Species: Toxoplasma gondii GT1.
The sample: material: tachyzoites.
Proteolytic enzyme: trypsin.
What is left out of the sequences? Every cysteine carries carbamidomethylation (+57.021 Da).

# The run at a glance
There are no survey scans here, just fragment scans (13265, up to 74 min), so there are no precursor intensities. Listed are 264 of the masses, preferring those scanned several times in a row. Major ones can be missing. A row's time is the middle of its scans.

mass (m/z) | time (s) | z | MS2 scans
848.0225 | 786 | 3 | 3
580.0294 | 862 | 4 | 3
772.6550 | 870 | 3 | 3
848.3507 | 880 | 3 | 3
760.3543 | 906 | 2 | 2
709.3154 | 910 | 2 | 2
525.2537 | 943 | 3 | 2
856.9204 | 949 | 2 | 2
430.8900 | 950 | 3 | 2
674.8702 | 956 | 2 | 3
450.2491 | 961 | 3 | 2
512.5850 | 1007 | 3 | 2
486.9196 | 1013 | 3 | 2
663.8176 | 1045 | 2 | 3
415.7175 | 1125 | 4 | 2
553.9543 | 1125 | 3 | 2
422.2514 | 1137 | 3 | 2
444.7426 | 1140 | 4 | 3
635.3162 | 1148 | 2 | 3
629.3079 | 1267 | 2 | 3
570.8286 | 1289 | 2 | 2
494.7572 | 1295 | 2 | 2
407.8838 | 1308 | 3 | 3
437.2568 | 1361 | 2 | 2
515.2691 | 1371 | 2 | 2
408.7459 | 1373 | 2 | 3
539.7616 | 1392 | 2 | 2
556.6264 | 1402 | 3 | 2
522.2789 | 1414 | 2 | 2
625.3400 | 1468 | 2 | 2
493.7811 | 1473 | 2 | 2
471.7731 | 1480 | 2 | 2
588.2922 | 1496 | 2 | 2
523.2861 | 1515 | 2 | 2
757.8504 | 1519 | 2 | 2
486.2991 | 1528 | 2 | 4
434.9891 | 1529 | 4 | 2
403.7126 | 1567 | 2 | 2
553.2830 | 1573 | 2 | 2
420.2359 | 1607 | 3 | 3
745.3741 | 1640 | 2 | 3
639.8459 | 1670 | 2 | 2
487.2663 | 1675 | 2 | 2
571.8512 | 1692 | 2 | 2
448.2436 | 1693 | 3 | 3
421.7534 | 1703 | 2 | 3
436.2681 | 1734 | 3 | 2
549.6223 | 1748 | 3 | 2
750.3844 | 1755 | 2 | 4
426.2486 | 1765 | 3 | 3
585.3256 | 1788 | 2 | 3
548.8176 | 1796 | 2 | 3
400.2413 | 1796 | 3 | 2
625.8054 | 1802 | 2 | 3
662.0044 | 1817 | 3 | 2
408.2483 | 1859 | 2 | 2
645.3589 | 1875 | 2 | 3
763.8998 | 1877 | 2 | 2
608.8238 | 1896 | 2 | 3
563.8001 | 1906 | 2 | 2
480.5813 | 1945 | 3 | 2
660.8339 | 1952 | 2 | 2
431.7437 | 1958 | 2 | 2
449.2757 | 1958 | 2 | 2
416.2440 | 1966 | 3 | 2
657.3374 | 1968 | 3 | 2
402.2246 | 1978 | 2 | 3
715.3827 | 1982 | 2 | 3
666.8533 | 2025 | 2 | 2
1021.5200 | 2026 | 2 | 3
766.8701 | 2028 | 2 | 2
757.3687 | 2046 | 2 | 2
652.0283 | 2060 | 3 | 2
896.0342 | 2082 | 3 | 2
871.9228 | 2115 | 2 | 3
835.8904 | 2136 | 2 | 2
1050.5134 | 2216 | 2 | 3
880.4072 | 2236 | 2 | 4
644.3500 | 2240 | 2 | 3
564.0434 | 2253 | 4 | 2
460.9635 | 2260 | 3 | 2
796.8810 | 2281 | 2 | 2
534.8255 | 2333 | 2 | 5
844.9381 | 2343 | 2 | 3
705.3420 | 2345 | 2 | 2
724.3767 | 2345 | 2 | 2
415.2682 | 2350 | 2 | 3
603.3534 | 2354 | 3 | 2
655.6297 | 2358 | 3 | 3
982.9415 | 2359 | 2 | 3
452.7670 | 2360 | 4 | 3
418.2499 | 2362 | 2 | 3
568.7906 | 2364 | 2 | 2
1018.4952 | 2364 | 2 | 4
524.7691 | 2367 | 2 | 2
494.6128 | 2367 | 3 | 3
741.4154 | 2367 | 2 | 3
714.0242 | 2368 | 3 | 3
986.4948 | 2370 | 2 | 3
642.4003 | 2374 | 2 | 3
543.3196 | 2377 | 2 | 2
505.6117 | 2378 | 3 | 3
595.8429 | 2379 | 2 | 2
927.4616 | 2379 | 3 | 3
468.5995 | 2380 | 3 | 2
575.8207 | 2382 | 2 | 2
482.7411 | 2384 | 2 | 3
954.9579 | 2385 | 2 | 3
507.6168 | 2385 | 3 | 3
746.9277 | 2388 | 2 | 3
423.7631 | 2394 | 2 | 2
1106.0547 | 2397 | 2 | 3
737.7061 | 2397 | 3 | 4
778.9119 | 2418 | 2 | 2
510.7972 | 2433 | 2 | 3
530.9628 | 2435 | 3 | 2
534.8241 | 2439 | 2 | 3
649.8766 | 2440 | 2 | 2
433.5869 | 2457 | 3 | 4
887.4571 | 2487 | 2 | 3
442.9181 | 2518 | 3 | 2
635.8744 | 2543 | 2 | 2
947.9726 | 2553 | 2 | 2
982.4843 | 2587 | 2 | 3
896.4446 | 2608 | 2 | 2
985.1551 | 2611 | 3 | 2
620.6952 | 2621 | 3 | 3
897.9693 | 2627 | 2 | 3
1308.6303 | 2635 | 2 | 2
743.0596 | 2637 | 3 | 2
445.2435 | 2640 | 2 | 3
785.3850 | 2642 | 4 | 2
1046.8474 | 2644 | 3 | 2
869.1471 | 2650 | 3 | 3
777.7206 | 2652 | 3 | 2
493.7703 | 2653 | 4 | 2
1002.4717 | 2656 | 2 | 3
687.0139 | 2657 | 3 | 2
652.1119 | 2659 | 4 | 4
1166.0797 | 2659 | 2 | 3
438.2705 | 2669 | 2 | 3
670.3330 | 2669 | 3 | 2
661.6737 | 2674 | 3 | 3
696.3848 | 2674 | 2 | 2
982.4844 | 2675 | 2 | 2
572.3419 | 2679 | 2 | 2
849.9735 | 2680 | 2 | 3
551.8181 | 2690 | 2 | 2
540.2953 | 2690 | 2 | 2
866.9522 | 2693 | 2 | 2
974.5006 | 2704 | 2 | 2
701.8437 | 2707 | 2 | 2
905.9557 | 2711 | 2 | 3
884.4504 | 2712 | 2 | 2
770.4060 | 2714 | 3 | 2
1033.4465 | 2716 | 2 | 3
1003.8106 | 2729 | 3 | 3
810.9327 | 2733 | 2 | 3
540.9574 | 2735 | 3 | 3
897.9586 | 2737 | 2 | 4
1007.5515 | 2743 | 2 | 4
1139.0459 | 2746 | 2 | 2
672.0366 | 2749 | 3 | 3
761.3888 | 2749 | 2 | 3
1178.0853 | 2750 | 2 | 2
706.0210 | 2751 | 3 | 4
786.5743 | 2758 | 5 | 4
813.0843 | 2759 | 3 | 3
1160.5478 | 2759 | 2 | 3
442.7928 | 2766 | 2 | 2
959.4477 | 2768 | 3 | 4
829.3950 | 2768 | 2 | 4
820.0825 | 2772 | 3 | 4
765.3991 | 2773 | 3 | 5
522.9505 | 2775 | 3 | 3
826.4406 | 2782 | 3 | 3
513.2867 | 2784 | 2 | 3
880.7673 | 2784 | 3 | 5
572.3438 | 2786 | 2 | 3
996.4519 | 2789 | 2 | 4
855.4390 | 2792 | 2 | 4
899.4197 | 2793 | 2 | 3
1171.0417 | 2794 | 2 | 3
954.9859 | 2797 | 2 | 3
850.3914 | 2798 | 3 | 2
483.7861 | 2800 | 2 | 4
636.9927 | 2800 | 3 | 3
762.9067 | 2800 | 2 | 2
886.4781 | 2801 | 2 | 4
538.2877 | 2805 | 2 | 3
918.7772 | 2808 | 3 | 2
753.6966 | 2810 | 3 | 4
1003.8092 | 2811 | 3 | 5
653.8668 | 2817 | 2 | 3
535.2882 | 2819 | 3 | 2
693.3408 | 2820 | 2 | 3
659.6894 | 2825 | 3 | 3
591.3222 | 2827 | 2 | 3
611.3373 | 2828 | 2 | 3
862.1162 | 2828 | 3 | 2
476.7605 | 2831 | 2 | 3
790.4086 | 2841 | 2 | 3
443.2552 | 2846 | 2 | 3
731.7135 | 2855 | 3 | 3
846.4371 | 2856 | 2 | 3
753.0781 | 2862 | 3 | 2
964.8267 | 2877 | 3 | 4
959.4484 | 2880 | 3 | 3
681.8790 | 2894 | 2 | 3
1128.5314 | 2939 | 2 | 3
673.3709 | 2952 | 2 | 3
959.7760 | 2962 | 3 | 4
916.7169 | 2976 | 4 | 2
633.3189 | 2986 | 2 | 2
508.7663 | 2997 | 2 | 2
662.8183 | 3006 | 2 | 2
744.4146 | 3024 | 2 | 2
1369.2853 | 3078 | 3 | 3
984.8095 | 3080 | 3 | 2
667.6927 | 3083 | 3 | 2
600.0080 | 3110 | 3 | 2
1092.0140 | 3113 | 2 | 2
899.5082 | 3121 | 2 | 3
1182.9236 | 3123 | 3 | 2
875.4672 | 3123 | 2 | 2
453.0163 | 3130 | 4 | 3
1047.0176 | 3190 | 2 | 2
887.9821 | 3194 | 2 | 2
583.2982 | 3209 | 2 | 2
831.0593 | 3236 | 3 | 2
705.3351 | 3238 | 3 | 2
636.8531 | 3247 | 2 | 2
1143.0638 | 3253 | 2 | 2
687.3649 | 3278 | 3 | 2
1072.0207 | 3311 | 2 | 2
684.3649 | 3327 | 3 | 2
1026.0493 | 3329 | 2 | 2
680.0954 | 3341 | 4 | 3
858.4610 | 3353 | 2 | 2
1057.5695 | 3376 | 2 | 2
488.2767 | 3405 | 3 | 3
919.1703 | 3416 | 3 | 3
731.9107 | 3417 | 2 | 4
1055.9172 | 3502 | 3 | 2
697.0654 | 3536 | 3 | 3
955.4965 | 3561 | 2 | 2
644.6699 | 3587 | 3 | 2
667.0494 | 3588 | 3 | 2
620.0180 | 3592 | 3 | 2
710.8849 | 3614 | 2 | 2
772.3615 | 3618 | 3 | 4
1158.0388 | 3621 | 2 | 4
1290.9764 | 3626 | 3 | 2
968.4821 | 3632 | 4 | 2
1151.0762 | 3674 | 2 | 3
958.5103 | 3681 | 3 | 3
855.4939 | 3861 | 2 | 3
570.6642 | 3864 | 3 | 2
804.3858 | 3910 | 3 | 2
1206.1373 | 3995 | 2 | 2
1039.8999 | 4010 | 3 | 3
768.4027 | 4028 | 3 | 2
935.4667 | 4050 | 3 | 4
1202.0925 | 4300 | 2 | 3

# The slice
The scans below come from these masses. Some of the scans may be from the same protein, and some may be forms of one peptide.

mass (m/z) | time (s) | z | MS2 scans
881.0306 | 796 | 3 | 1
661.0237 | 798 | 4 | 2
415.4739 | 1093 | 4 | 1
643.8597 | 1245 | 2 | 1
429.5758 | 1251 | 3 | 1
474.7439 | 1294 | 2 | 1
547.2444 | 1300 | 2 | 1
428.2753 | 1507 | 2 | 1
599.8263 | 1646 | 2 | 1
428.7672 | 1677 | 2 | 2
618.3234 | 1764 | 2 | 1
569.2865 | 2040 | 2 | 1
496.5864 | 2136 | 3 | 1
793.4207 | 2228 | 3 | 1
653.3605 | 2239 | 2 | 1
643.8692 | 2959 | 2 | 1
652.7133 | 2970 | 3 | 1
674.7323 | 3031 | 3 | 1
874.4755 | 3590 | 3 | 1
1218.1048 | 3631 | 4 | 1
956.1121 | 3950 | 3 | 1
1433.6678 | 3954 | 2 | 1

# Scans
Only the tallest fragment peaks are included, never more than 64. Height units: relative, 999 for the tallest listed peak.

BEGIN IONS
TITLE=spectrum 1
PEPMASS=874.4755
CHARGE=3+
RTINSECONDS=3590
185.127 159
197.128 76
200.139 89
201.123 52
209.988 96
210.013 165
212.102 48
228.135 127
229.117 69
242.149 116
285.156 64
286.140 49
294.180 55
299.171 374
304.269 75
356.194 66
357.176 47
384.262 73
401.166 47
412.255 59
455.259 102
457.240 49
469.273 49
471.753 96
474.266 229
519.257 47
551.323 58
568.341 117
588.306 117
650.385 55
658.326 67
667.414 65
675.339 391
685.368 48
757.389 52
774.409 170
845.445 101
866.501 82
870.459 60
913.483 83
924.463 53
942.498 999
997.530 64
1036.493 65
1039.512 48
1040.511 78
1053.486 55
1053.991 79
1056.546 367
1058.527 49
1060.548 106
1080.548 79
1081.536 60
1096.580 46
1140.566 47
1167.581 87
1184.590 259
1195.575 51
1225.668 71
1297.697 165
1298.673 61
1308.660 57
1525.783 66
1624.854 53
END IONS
Assignments:
474.266 y4
588.306 y5
675.339 y6
774.409 y7
845.445 y8
942.498 y9
471.753 y9^2
1056.546 y10
1184.590 y11
1297.697 y12
1525.783 y14
1624.854 y15
185.127 b2
299.171 b3
412.255 b4
469.273 b5
568.341 b6
667.414 b7
866.501 b9
1225.668 b12
457.240 y4-17
286.140 y5-17^2
658.326 y6-17
757.389 y7-17
1039.512 y10-17
1167.581 y11-17
1096.580 y21-18^2
551.323 b6-17
650.385 b7-17
384.262 a4
200.139 internal IN-28
201.123 internal VE-28
212.102 internal NP
228.135 internal IN
229.117 internal VE
242.149 internal LQ
285.156 internal NIG
356.194 internal LQN
455.259 internal VLQN
Interpretation: AINIGVVQAMVEVLQNPAVSNPTTR
Probability: 99%
Protein: Armadillo/beta-catenin family repeat-containing protein (TGGT1_294770, A0A125YN21)

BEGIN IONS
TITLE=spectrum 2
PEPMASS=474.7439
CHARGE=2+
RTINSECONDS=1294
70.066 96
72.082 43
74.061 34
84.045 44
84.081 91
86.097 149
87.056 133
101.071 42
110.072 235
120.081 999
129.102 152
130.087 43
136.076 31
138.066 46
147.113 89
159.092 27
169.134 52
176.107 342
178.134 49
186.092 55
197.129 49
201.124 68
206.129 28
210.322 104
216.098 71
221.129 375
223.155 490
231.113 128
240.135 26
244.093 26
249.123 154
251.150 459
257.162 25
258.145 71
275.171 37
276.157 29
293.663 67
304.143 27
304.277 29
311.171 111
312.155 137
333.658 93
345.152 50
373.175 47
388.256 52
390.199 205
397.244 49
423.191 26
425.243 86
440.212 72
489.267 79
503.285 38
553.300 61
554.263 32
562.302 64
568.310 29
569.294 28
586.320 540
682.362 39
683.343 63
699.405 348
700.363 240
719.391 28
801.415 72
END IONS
Assignments:
147.113 y1
276.157 y2
390.199 y3
489.267 y4
586.320 y5
293.663 y5^2
700.363 y6
801.415 y7
249.123 b2
129.102 y1-18
130.087 y1-17
258.145 y2-18
373.175 y3-17
568.310 y5-18
569.294 y5-17
683.343 y6-17
231.113 b2-18
345.152 b3-18
221.129 a2
169.134 internal PV-28
197.129 internal PV
216.098 internal TN
244.093 internal NE
311.171 internal NPV
440.212 internal PVNE
70.066 immonium P
72.082 immonium V
74.061 immonium T
84.045 immonium E-18
84.081 immonium K-17
87.056 immonium N
120.081 immonium F
Interpretation: FTNPVNEK
Probability: 99%
Protein: Ribosomal protein RPL27 (TGGT1_262690, S7UYE2)
Likely co-fragmented peptide: HLPVDIQK, 2+, precursor 475.28. Ions: b2 251.150, y2 275.171, y3 388.256, y4 503.285, b5 562.302, y6 699.405

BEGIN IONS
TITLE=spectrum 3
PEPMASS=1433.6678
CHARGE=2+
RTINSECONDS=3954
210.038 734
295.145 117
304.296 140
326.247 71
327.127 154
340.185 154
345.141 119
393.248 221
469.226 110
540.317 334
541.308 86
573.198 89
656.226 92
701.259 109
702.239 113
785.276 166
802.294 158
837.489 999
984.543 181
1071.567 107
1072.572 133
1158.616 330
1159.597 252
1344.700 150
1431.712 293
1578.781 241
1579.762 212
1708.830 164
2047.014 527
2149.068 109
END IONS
Assignments:
393.248 y3
540.317 y4
837.489 y7
984.543 y8
1071.567 y9
1158.616 y10
1344.700 y11
1431.712 y12
1578.781 y13
2047.014 y17
573.198 b6-17
701.259 b7-18
702.239 b7-17
802.294 b8-18
295.145 internal FF
327.127 internal NET-18
340.185 internal PLE
345.141 internal NET
469.226 internal PLEE
1072.572 y9 iso1
Interpretation: MDGTANETPLEEFSWSSFPSIFFVK
Probability: 90%
Protein: Protein disulfide-isomerase (TGGT1_211680, A0A125YQI9)

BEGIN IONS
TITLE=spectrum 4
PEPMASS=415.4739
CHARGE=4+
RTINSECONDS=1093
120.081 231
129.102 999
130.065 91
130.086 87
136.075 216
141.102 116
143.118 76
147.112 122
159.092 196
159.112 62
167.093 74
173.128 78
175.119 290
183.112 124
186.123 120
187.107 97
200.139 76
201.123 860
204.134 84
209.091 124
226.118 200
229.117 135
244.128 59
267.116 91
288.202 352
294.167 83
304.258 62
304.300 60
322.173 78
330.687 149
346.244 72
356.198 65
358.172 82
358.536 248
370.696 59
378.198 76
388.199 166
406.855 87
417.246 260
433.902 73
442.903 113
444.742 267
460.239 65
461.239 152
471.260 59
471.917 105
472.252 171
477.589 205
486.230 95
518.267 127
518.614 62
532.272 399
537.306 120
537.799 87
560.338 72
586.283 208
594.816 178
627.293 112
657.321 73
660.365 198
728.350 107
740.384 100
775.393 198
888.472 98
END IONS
Assignments: none made
Interpretation: unknown

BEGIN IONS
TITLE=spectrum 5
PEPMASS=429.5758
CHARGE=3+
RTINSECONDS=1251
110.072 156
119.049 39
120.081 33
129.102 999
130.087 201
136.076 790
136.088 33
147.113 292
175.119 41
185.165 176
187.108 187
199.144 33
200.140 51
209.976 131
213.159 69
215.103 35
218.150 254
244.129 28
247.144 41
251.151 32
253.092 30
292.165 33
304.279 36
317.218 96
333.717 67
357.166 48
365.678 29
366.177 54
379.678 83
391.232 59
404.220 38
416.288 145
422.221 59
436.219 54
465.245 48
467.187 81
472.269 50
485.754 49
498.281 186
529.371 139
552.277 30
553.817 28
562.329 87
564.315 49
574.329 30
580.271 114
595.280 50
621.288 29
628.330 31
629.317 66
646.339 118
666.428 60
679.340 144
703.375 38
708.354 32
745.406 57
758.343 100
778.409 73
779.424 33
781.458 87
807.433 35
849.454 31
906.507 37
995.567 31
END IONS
Assignments:
147.113 y1
218.150 y2
317.218 y3
416.288 y4
529.371 y5
666.428 y6
333.717 y6^2
781.458 y7
391.232 y7^2
498.281 y9^2
562.329 y10^2
292.165 b2
621.288 b5
758.343 b6
379.678 b6^2
436.219 b7^2
485.754 b8^2
129.102 y1-18
130.087 y1-17
200.140 y2-18
553.817 y10-17^2
185.165 internal LV-28
187.108 internal DV-28
199.144 internal VV
213.159 internal LV
215.103 internal DV
244.129 internal KD
251.151 internal HL
253.092 internal DH
366.177 internal DHL
465.245 internal VDHL
467.187 internal DVDH
110.072 immonium H
136.076 immonium Y
Interpretation: YKDVDHLVVAK
Probability: 99%
Protein: Protein disulfide-isomerase (TGGT1_211680, A0A125YQI9)

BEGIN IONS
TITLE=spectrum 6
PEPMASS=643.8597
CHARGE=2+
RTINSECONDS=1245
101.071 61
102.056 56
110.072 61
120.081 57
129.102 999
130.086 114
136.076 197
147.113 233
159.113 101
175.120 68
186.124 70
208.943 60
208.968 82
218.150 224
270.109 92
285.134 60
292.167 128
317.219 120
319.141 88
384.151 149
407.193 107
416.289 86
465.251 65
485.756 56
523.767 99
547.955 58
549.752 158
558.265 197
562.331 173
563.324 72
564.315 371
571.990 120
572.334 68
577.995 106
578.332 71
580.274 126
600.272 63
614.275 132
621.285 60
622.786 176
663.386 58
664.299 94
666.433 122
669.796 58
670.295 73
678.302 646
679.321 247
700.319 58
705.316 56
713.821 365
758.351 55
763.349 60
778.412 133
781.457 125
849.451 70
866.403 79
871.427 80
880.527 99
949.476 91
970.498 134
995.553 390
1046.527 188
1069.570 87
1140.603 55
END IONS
Same neutral mass as scan 5, at another charge and at about the same time. Recurring here: scan 5's b8^2, y1, y2, y3, y4, y6, y7 and y10^2.
Assignments:
147.113 y1
218.150 y2
317.219 y3
416.289 y4
666.433 y6
781.457 y7
880.527 y8
995.553 y9
562.331 y10^2
292.167 b2
407.193 b3
621.285 b5
758.351 b6
871.427 b7
970.498 b8
485.756 b8^2
1069.570 b9
1140.603 b10
129.102 y1-18
130.086 y1-17
110.072 immonium H
136.076 immonium Y
Interpretation: YKDVDHLVVAK
Probability: 99%
Protein: Protein disulfide-isomerase (TGGT1_211680, A0A125YQI9)

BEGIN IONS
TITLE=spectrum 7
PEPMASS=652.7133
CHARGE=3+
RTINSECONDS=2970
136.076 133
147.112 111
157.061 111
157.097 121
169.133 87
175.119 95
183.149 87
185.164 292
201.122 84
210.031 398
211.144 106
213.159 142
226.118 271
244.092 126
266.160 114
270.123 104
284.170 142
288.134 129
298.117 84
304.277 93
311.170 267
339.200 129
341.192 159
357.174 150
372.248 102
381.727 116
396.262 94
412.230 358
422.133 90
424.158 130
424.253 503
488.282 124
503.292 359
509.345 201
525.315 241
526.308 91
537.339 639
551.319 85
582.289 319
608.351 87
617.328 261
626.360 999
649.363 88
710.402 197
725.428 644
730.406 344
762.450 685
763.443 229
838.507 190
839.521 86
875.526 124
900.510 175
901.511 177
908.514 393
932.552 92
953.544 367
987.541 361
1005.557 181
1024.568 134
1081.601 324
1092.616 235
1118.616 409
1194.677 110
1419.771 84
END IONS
Assignments:
147.112 y1
284.170 y2
341.192 y3
412.230 y4
525.315 y5
626.360 y6
725.428 y7
838.507 y8
953.544 y9
1024.568 y10
1081.601 y11
1194.677 y12
710.402 y14^2
211.144 b2
424.253 b4
537.339 b5
762.450 b7
875.526 b8
932.552 b9
1118.616 b11
266.160 y2-18
608.351 y6-18
183.149 a2
396.262 a4
509.345 a5
185.164 internal LV-28
201.122 internal VT
213.159 internal LV
226.118 internal PQ
244.092 internal GAD
311.170 internal PVN
339.200 internal IPQ
357.174 internal LGAD
582.289 internal PQLGAD
649.363 internal PVNIPQ
Interpretation: IPVNIPQLGADLVTIAGHK
Probability: 98%
Protein: Aminotransferase, class V superfamily protein (TGGT1_300120, S7UGI2)

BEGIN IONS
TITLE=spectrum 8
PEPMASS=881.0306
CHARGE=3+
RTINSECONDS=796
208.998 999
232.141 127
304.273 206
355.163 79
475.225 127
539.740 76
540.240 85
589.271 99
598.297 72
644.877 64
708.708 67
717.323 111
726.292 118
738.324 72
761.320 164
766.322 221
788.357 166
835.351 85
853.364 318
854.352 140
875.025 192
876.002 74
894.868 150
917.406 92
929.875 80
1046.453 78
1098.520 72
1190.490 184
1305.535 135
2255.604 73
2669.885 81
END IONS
Assignments:
232.141 y2
475.225 y5
717.323 y7
788.357 y8
917.406 y9
1046.453 y10
1190.490 y12
1305.535 y13
894.868 y17^2
766.322 b8
853.364 b9
539.740 b11^2
726.292 b14^2
929.875 y18-17^2
835.351 b9-18
738.324 a8
875.025 p-18^3
355.163 internal PQE
540.240 b11^2 iso1
Interpretation: GGGDRDAHSPQEEDGSEEANQGGEGR
Probability: 90%
Protein: Aminotransferase, class V superfamily protein (TGGT1_300120, S7UGI2)

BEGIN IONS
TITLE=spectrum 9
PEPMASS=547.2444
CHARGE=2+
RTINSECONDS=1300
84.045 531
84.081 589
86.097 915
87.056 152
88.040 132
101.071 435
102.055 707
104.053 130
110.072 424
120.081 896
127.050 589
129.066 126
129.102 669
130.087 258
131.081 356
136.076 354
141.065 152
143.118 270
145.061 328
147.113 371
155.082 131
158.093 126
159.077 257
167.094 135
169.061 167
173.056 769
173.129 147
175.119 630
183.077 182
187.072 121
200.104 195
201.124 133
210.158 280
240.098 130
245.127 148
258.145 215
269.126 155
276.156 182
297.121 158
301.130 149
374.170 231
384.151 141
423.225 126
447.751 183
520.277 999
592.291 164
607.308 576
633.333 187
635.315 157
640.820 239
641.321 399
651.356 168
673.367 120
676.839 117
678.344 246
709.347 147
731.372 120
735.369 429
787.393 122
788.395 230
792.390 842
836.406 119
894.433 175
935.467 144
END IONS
Assignments:
147.113 y1
276.156 y2
423.225 y3
520.277 y4
607.308 y5
678.344 y6
735.369 y7
792.390 y8
173.056 b2
129.102 y1-18
130.087 y1-17
258.145 y2-18
145.061 a2
374.170 internal PFE
84.045 immonium E-18
84.081 immonium K-17
88.040 immonium D
102.055 immonium E
120.081 immonium F
Interpretation: GDEGGASPFEK
Probability: 99%
Protein: Aminotransferase, class V superfamily protein (TGGT1_300120, S7UGI2)

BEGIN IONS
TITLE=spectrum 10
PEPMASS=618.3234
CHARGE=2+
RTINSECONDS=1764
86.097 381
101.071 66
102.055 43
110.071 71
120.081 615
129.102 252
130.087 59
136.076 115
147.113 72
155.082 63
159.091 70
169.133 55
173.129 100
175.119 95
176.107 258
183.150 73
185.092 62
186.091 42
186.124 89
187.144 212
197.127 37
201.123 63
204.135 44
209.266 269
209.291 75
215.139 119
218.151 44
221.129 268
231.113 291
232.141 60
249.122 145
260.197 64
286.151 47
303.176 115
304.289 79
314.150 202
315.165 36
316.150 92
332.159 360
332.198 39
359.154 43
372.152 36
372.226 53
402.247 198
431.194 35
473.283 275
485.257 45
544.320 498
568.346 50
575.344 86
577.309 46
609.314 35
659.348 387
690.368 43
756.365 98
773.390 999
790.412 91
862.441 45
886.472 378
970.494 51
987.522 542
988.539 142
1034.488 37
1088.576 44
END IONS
Assignments:
175.119 y1
232.141 y2
303.176 y3
402.247 y4
473.283 y5
544.320 y6
659.348 y7
773.390 y8
886.472 y9
987.522 y10
1088.576 y11
249.122 b2
286.151 y3-17
756.365 y8-17
970.494 y10-17
485.257 y10-18^2
231.113 b2-18
332.159 b3-18
221.129 a2
609.314 p-18^2
187.144 internal TL-28
197.127 internal TL-18
215.139 internal TL
372.152 internal NDAA
86.097 immonium L/I
120.081 immonium F
Interpretation: FTTLNDAAVAGR
Probability: 99%
Protein: Aminotransferase, class V superfamily protein (TGGT1_300120, S7UGI2)

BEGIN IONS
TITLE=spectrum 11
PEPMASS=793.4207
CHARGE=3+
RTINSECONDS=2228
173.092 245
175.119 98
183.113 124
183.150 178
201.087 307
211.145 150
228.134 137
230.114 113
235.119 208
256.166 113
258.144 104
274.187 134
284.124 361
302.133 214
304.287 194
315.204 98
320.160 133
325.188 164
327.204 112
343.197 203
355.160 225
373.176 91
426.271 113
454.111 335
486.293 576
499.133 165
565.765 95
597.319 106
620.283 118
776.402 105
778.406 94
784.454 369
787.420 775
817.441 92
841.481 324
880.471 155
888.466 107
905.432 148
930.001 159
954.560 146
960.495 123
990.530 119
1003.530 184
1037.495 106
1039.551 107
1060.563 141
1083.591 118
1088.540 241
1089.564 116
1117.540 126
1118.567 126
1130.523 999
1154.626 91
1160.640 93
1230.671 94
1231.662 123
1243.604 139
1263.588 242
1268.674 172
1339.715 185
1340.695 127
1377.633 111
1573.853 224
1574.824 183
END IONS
Assignments:
486.293 y4
784.454 y7
841.481 y8
954.560 y9
1083.591 y10
1154.626 y11
1268.674 y12
1339.715 y13
1573.853 y15
787.420 y15^2
880.471 y17^2
930.001 y18^2
1003.530 y19^2
1089.564 y21^2
201.087 b2
302.133 b3
373.176 b4
258.144 y2-18
597.319 y5-17
778.406 y15-18^2
284.124 b3-18
355.160 b4-18
173.092 a2
183.150 internal PI-28
211.145 internal PI
228.134 internal VQ
235.119 internal PH
320.160 internal TAF
325.188 internal VQP
Interpretation: AETAFVSVPHANAEIGAVQPIEK
Probability: 99%
Protein: Aminotransferase, class V superfamily protein (TGGT1_300120, S7UGI2)

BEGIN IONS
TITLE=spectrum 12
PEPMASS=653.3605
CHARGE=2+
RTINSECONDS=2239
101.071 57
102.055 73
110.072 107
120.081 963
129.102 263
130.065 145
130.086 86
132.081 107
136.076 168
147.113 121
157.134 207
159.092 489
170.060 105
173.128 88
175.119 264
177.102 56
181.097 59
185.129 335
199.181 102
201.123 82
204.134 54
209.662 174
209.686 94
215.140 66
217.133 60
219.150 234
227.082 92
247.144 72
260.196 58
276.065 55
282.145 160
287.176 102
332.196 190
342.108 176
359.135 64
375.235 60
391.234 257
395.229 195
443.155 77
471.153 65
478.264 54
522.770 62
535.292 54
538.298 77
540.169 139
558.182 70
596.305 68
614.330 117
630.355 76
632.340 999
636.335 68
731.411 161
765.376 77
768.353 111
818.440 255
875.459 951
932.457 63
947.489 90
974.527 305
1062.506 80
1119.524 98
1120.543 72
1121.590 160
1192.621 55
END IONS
Assignments:
175.119 y1
630.355 y5
731.411 y6
818.440 y7
875.459 y8
974.527 y9
1121.590 y10
1192.621 y11
185.129 b2
332.196 b3
157.134 a2
101.071 immonium Q
120.081 immonium F
Interpretation: IAFVGSTVQIDR
Probability: 99%
Protein: Armadillo/beta-catenin family repeat-containing protein (TGGT1_294770, A0A125YN21)

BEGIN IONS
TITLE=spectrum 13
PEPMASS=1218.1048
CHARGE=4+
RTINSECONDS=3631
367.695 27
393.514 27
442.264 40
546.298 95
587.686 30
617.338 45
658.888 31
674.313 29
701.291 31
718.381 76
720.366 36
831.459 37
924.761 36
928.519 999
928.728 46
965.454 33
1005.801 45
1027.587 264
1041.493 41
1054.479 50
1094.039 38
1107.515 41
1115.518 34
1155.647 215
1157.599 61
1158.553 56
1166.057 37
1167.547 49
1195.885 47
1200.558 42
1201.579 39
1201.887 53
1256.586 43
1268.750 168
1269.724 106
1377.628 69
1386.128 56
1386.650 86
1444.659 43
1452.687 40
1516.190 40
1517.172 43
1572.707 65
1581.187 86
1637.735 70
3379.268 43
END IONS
Assignments: none made
Interpretation: no reliable match

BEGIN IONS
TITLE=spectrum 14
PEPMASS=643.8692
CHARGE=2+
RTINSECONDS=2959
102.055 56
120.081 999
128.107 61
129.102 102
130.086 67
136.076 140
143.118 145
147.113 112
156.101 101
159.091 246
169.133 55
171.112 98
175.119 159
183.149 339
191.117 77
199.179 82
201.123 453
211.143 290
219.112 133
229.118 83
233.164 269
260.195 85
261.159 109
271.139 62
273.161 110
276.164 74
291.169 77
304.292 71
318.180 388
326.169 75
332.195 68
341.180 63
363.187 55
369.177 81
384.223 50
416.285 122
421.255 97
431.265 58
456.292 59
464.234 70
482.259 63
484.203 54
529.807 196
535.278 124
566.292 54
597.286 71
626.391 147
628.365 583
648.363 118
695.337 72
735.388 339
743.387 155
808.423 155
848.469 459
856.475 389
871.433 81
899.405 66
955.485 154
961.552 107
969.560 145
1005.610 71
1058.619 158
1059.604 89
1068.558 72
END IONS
Assignments:
147.113 y1
363.187 y3
464.234 y4
535.278 y5
648.363 y6
735.388 y7
848.469 y8
961.552 y9
1058.619 y10
529.807 y10^2
229.118 b2
326.169 b3
129.102 y1-18
130.086 y1-17
201.123 a2
102.055 immonium E
Interpretation: DLPLLSLATSEK
Probability: 90%
Protein: poly(ADP-ribose) glycohydrolase (TGGT1_262760, S7W6S4)
Likely co-fragmented peptide: FALFLEEVYR, 2+, precursor 643.84. Ions: y1 175.119, b2 219.112, b3 332.195, y4 566.292, y5 695.337, y6 808.423, y7 955.485

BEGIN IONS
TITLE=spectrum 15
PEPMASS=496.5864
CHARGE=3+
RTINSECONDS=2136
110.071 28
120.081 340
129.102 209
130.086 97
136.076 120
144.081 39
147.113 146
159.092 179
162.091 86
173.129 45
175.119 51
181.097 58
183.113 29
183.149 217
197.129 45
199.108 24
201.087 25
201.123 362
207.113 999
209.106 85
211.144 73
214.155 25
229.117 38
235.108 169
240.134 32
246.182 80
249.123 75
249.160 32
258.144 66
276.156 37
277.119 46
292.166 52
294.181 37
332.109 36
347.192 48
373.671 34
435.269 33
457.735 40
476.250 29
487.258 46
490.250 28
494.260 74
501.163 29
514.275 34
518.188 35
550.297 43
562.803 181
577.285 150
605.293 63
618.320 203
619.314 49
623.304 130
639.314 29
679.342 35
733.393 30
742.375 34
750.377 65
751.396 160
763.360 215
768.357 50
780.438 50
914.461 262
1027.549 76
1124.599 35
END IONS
Assignments:
147.113 y1
276.156 y2
347.192 y3
494.260 y4
623.304 y5
751.396 y6
914.461 y7
457.735 y7^2
1027.549 y8
514.275 y8^2
1124.599 y9
562.803 y9^2
235.108 b2
129.102 y1-18
130.086 y1-17
258.144 y2-18
476.250 y4-18
605.293 y5-18
733.393 y6-18
618.320 y10-18^2
207.113 a2
183.149 internal PI-28
201.087 internal AE
211.144 internal PI
249.123 internal FE-28
277.119 internal FE
292.166 internal YK
487.258 internal FEPI
120.081 immonium F
136.076 immonium Y
Interpretation: SFEPIYKEFAEK
Probability: 99%
Protein: Protein disulfide-isomerase (TGGT1_211680, A0A125YQI9)

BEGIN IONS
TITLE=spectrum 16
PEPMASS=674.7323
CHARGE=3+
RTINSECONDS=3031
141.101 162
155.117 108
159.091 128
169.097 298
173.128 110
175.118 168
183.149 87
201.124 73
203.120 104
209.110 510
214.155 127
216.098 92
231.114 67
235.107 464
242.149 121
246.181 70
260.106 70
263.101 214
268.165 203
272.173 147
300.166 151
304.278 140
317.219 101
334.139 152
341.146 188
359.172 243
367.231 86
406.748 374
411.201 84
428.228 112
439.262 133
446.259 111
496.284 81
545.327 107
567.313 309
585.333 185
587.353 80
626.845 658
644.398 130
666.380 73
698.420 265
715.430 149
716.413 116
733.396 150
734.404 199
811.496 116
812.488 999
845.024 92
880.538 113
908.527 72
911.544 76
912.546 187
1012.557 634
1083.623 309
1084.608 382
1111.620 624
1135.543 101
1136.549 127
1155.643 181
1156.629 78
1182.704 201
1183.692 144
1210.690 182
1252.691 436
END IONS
Assignments:
246.181 y2
317.219 y3
446.259 y4
545.327 y5
644.398 y6
715.430 y7
812.488 y8
406.748 y8^2
911.544 y9
845.024 y17^2
880.538 y18^2
263.101 b2
334.139 b3
716.413 b6
1012.557 b10
1111.620 b11
1210.690 b12
235.107 a2
1083.623 a11
1182.704 a12
268.165 internal VPA
367.231 internal VVPA
567.313 internal PAVVEA
Interpretation: DFALLRPAAGVVPAVVEAVK
Probability: 99%
Protein: Armadillo/beta-catenin family repeat-containing protein (TGGT1_294770, A0A125YN21)

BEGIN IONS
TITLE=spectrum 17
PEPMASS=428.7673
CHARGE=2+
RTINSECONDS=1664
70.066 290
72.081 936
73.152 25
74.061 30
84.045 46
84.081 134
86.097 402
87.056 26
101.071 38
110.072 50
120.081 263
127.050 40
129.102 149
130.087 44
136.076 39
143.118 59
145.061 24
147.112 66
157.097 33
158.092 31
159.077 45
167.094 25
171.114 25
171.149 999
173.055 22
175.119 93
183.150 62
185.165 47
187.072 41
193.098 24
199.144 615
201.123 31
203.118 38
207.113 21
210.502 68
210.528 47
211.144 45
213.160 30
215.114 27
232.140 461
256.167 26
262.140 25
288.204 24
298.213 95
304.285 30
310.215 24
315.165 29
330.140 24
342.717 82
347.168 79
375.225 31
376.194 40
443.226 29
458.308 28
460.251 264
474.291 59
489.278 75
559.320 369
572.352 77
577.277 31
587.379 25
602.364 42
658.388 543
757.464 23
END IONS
Assignments:
175.119 y1
232.140 y2
347.168 y3
460.251 y4
559.320 y5
658.388 y6
757.464 y7
199.144 b2
298.213 b3
158.092 y1-17
215.114 y2-17
330.140 y3-17
443.226 y4-17
171.149 a2
145.061 internal N(deam)G-28
173.055 internal N(deam)G
185.165 internal VL-28
213.160 internal VL
72.081 immonium V
86.097 immonium L/I
Interpretation: VVVVLN(deam)GR
Probability: 99%
Protein: Ribosomal protein RPL27 (TGGT1_262690, S7UYE2)

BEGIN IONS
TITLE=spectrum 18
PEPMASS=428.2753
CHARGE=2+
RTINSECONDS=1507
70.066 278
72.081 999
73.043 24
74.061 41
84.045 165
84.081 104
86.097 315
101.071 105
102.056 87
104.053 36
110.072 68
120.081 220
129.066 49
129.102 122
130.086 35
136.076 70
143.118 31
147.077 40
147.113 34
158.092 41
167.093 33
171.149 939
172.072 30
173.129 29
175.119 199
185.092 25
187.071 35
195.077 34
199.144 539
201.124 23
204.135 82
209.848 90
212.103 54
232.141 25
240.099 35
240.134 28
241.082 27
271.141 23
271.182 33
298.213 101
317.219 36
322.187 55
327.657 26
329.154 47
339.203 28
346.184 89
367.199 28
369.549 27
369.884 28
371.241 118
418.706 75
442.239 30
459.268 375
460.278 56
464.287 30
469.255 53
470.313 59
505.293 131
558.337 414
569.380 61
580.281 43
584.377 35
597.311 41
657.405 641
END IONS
Against scan 17, the neutral mass is about 0.98 Da lighter. Shared peaks include scan 17's b2, b3, y1 and y2. Shifted by that mass: scan 17's y3 to 346.184, y4 to 459.268, y5 to 558.337, y6 to 657.405.
Assignments:
175.119 y1
232.141 y2
346.184 y3
459.268 y4
558.337 y5
657.405 y6
199.144 b2
298.213 b3
158.092 y1-17
329.154 y3-17
442.239 y4-17
171.149 a2
172.072 internal NG
72.081 immonium V
86.097 immonium L/I
Interpretation: VVVVLNGR
Probability: 99%
Protein: Ribosomal protein RPL27 (TGGT1_262690, S7UYE2)

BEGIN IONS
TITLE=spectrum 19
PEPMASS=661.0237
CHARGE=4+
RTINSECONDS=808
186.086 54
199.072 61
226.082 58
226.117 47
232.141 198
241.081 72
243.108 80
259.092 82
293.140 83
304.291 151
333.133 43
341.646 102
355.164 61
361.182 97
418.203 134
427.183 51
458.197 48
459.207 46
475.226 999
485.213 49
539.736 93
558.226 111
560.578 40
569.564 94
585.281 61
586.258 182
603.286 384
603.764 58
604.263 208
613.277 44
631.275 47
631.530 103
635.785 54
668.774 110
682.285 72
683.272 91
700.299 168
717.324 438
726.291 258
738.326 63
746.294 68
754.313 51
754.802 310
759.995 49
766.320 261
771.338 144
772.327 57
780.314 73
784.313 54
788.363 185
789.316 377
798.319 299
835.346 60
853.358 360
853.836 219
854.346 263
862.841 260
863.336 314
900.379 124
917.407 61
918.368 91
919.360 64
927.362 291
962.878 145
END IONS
Same neutral mass as scan 8, at another charge and at about the same time. The peaks in common include that scan's b9, b11^2, b14^2, y2, y5, y7, y8 and y9.
Assignments:
232.141 y2
361.182 y3
418.203 y4
475.226 y5
603.286 y6
717.324 y7
788.363 y8
917.407 y9
459.207 y9^2
558.226 b6
766.320 b8
853.358 b9
427.183 b9^2
539.736 b11^2
604.263 b12^2
668.774 b13^2
726.291 b14^2
754.802 b15^2
798.319 b16^2
862.841 b17^2
927.362 b18^2
962.878 b19^2
458.197 y5-17
585.281 y6-18
586.258 y6-17
293.140 y6-18^2
700.299 y7-17
771.338 y8-17
900.379 y9-17
835.346 b9-18
746.294 b15-17^2
789.316 b16-18^2
853.836 b17-18^2
918.368 b18-18^2
738.326 a8
186.086 internal AN
226.117 internal PQ
241.081 internal EE-18
243.108 internal NQ
259.092 internal EE
355.164 internal PQE
863.336 b17^2 iso1
Interpretation: GGGDRDAHSPQEEDGSEEANQGGEGR
Probability: 99%
Protein: Aminotransferase, class V superfamily protein (TGGT1_300120, S7UGI2)

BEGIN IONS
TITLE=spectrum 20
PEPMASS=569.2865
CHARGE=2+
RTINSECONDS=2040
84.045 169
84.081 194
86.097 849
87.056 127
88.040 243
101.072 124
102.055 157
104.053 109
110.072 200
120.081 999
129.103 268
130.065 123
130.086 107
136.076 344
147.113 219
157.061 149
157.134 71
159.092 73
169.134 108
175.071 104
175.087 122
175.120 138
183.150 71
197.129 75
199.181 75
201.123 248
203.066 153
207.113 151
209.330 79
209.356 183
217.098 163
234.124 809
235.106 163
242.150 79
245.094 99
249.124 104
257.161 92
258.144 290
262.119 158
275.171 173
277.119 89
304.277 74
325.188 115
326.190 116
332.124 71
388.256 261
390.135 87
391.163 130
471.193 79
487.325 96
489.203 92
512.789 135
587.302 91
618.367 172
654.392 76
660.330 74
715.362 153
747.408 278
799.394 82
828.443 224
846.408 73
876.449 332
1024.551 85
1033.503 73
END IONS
Assignments:
147.113 y1
275.171 y2
388.256 y3
487.325 y4
618.367 y5
747.408 y6
876.449 y7
262.119 b2
391.163 b3
129.103 y1-18
130.086 y1-17
257.161 y2-18
258.144 y2-17
245.094 b2-17
87.056 a1
234.124 a2
242.150 internal IQ
249.124 internal FE-28
277.119 internal FE
390.135 internal EEM
489.203 internal EEMV
84.045 immonium E-18
84.081 immonium K-17
86.097 immonium L/I
101.072 immonium Q
102.055 immonium E
104.053 immonium M
120.081 immonium F
Interpretation: NFEEMVIQK
Probability: 99%
Protein: Protein disulfide-isomerase (TGGT1_211680, A0A125YQI9)

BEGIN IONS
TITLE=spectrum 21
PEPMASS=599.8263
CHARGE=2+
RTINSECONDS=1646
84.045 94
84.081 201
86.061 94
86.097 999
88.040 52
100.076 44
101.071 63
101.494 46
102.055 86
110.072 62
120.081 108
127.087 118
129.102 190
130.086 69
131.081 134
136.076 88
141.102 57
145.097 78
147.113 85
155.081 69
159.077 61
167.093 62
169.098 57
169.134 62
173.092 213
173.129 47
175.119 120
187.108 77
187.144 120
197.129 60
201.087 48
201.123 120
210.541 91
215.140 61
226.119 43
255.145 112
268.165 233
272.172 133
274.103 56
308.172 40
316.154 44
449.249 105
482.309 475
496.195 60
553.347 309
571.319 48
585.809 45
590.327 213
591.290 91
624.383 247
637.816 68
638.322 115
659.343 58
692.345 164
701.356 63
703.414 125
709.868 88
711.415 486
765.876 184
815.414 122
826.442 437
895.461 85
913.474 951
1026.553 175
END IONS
Assignments:
175.119 y1
272.172 y2
482.309 y4
553.347 y5
624.383 y6
711.415 y7
826.442 y8
913.474 y9
1026.553 y10
173.092 b2
255.145 y2-17
895.461 y9-18
155.081 b2-18
268.165 b3-18
145.097 a2
131.081 internal SA-28
141.102 internal AP-28
159.077 internal SA
169.098 internal AP
173.129 internal IS-28
187.144 internal TI-28
197.129 internal TI-18
201.123 internal IS
215.140 internal TI
274.103 internal DSA
86.097 immonium L/I
88.040 immonium D
Interpretation: ATISDSAAPLPR
Probability: 99%
Protein: Aminotransferase, class V superfamily protein (TGGT1_300120, S7UGI2)

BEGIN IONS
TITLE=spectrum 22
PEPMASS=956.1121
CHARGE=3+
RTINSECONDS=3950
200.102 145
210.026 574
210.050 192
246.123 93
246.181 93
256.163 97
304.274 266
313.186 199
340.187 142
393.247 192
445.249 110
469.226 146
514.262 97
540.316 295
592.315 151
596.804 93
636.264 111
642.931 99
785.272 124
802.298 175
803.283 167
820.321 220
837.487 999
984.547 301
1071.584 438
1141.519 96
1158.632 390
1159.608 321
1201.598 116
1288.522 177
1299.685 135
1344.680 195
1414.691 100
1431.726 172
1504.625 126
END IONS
The same neutral mass as scan 3, in a different charge state and at about the same time. Shared peaks include scan 3's y3, y4, y7, y8, y9, y10, y11 and y12.
Assignments:
246.181 y2
393.247 y3
540.316 y4
837.487 y7
984.547 y8
1071.584 y9
1158.632 y10
1344.680 y11
1431.726 y12
820.321 b8
1288.522 b12
1414.691 y12-17
802.298 b8-18
803.283 b8-17
1504.625 b14-18
340.187 internal PLE
469.226 internal PLEE
592.315 internal PSIFF
Interpretation: MDGTANETPLEEFSWSSFPSIFFVK
Probability: 90%
Protein: Protein disulfide-isomerase (TGGT1_211680, A0A125YQI9)

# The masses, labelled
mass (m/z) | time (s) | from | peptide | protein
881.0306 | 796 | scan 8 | GGGDRDAHSPQEEDGSEEANQGGEGR | Aminotransferase, class V superfamily protein (S7UGI2)
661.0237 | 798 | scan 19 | GGGDRDAHSPQEEDGSEEANQGGEGR | Aminotransferase, class V superfamily protein (S7UGI2)
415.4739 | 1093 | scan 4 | unknown | -
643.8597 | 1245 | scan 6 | YKDVDHLVVAK | Protein disulfide-isomerase (A0A125YQI9)
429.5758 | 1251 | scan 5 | YKDVDHLVVAK | Protein disulfide-isomerase (A0A125YQI9)
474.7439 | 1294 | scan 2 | FTNPVNEK | Ribosomal protein RPL27 (S7UYE2)
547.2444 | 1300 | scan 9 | GDEGGASPFEK | Aminotransferase, class V superfamily protein (S7UGI2)
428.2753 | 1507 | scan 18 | VVVVLNGR | Ribosomal protein RPL27 (S7UYE2)
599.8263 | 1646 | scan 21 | ATISDSAAPLPR | Aminotransferase, class V superfamily protein (S7UGI2)
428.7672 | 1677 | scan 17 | VVVVLN(deam)GR | Ribosomal protein RPL27 (S7UYE2)
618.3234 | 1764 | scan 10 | FTTLNDAAVAGR | Aminotransferase, class V superfamily protein (S7UGI2)
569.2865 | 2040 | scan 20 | NFEEMVIQK | Protein disulfide-isomerase (A0A125YQI9)
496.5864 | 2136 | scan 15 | SFEPIYKEFAEK | Protein disulfide-isomerase (A0A125YQI9)
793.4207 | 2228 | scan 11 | AETAFVSVPHANAEIGAVQPIEK | Aminotransferase, class V superfamily protein (S7UGI2)
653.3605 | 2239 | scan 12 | IAFVGSTVQIDR | Armadillo/beta-catenin family repeat-containing protein (A0A125YN21)
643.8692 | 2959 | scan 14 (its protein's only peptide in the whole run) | DLPLLSLATSEK | poly(ADP-ribose) glycohydrolase (S7W6S4) (rests on one peptide)
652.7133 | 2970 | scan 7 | IPVNIPQLGADLVTIAGHK | Aminotransferase, class V superfamily protein (S7UGI2)
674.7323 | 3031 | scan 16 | DFALLRPAAGVVPAVVEAVK | Armadillo/beta-catenin family repeat-containing protein (A0A125YN21)
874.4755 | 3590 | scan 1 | AINIGVVQAMVEVLQNPAVSNPTTR | Armadillo/beta-catenin family repeat-containing protein (A0A125YN21)
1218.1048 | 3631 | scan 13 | unknown | -
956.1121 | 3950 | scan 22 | MDGTANETPLEEFSWSSFPSIFFVK | Protein disulfide-isomerase (A0A125YQI9)
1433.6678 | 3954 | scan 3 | MDGTANETPLEEFSWSSFPSIFFVK | Protein disulfide-isomerase (A0A125YQI9)

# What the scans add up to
- Scans 1, 12 and 16: 3 peptides of Armadillo/beta-catenin family repeat-containing protein (TGGT1_294770, A0A125YN21). These scans cover residues 314-333 and 430-466 of its 710 residues.
- Scans 2, 17 and 18: 2 peptides of Ribosomal protein RPL27 (TGGT1_262690, S7UYE2). These scans cover residues 6-13 and 118-125 of its 142 residues.
- Scans 3, 5, 6, 15, 20 and 22: 4 peptides of Protein disulfide-isomerase (TGGT1_211680, A0A125YQI9). These scans cover residues 359-367 and 385-432 of its 471 residues.
- Scans 7, 8, 9, 10, 11, 19 and 21: 6 peptides of Aminotransferase, class V superfamily protein (TGGT1_300120, S7UGI2). These scans cover residues 170-180, 339-361, 386-404, 467-478, 506-531 and 797-808 of its 847 residues.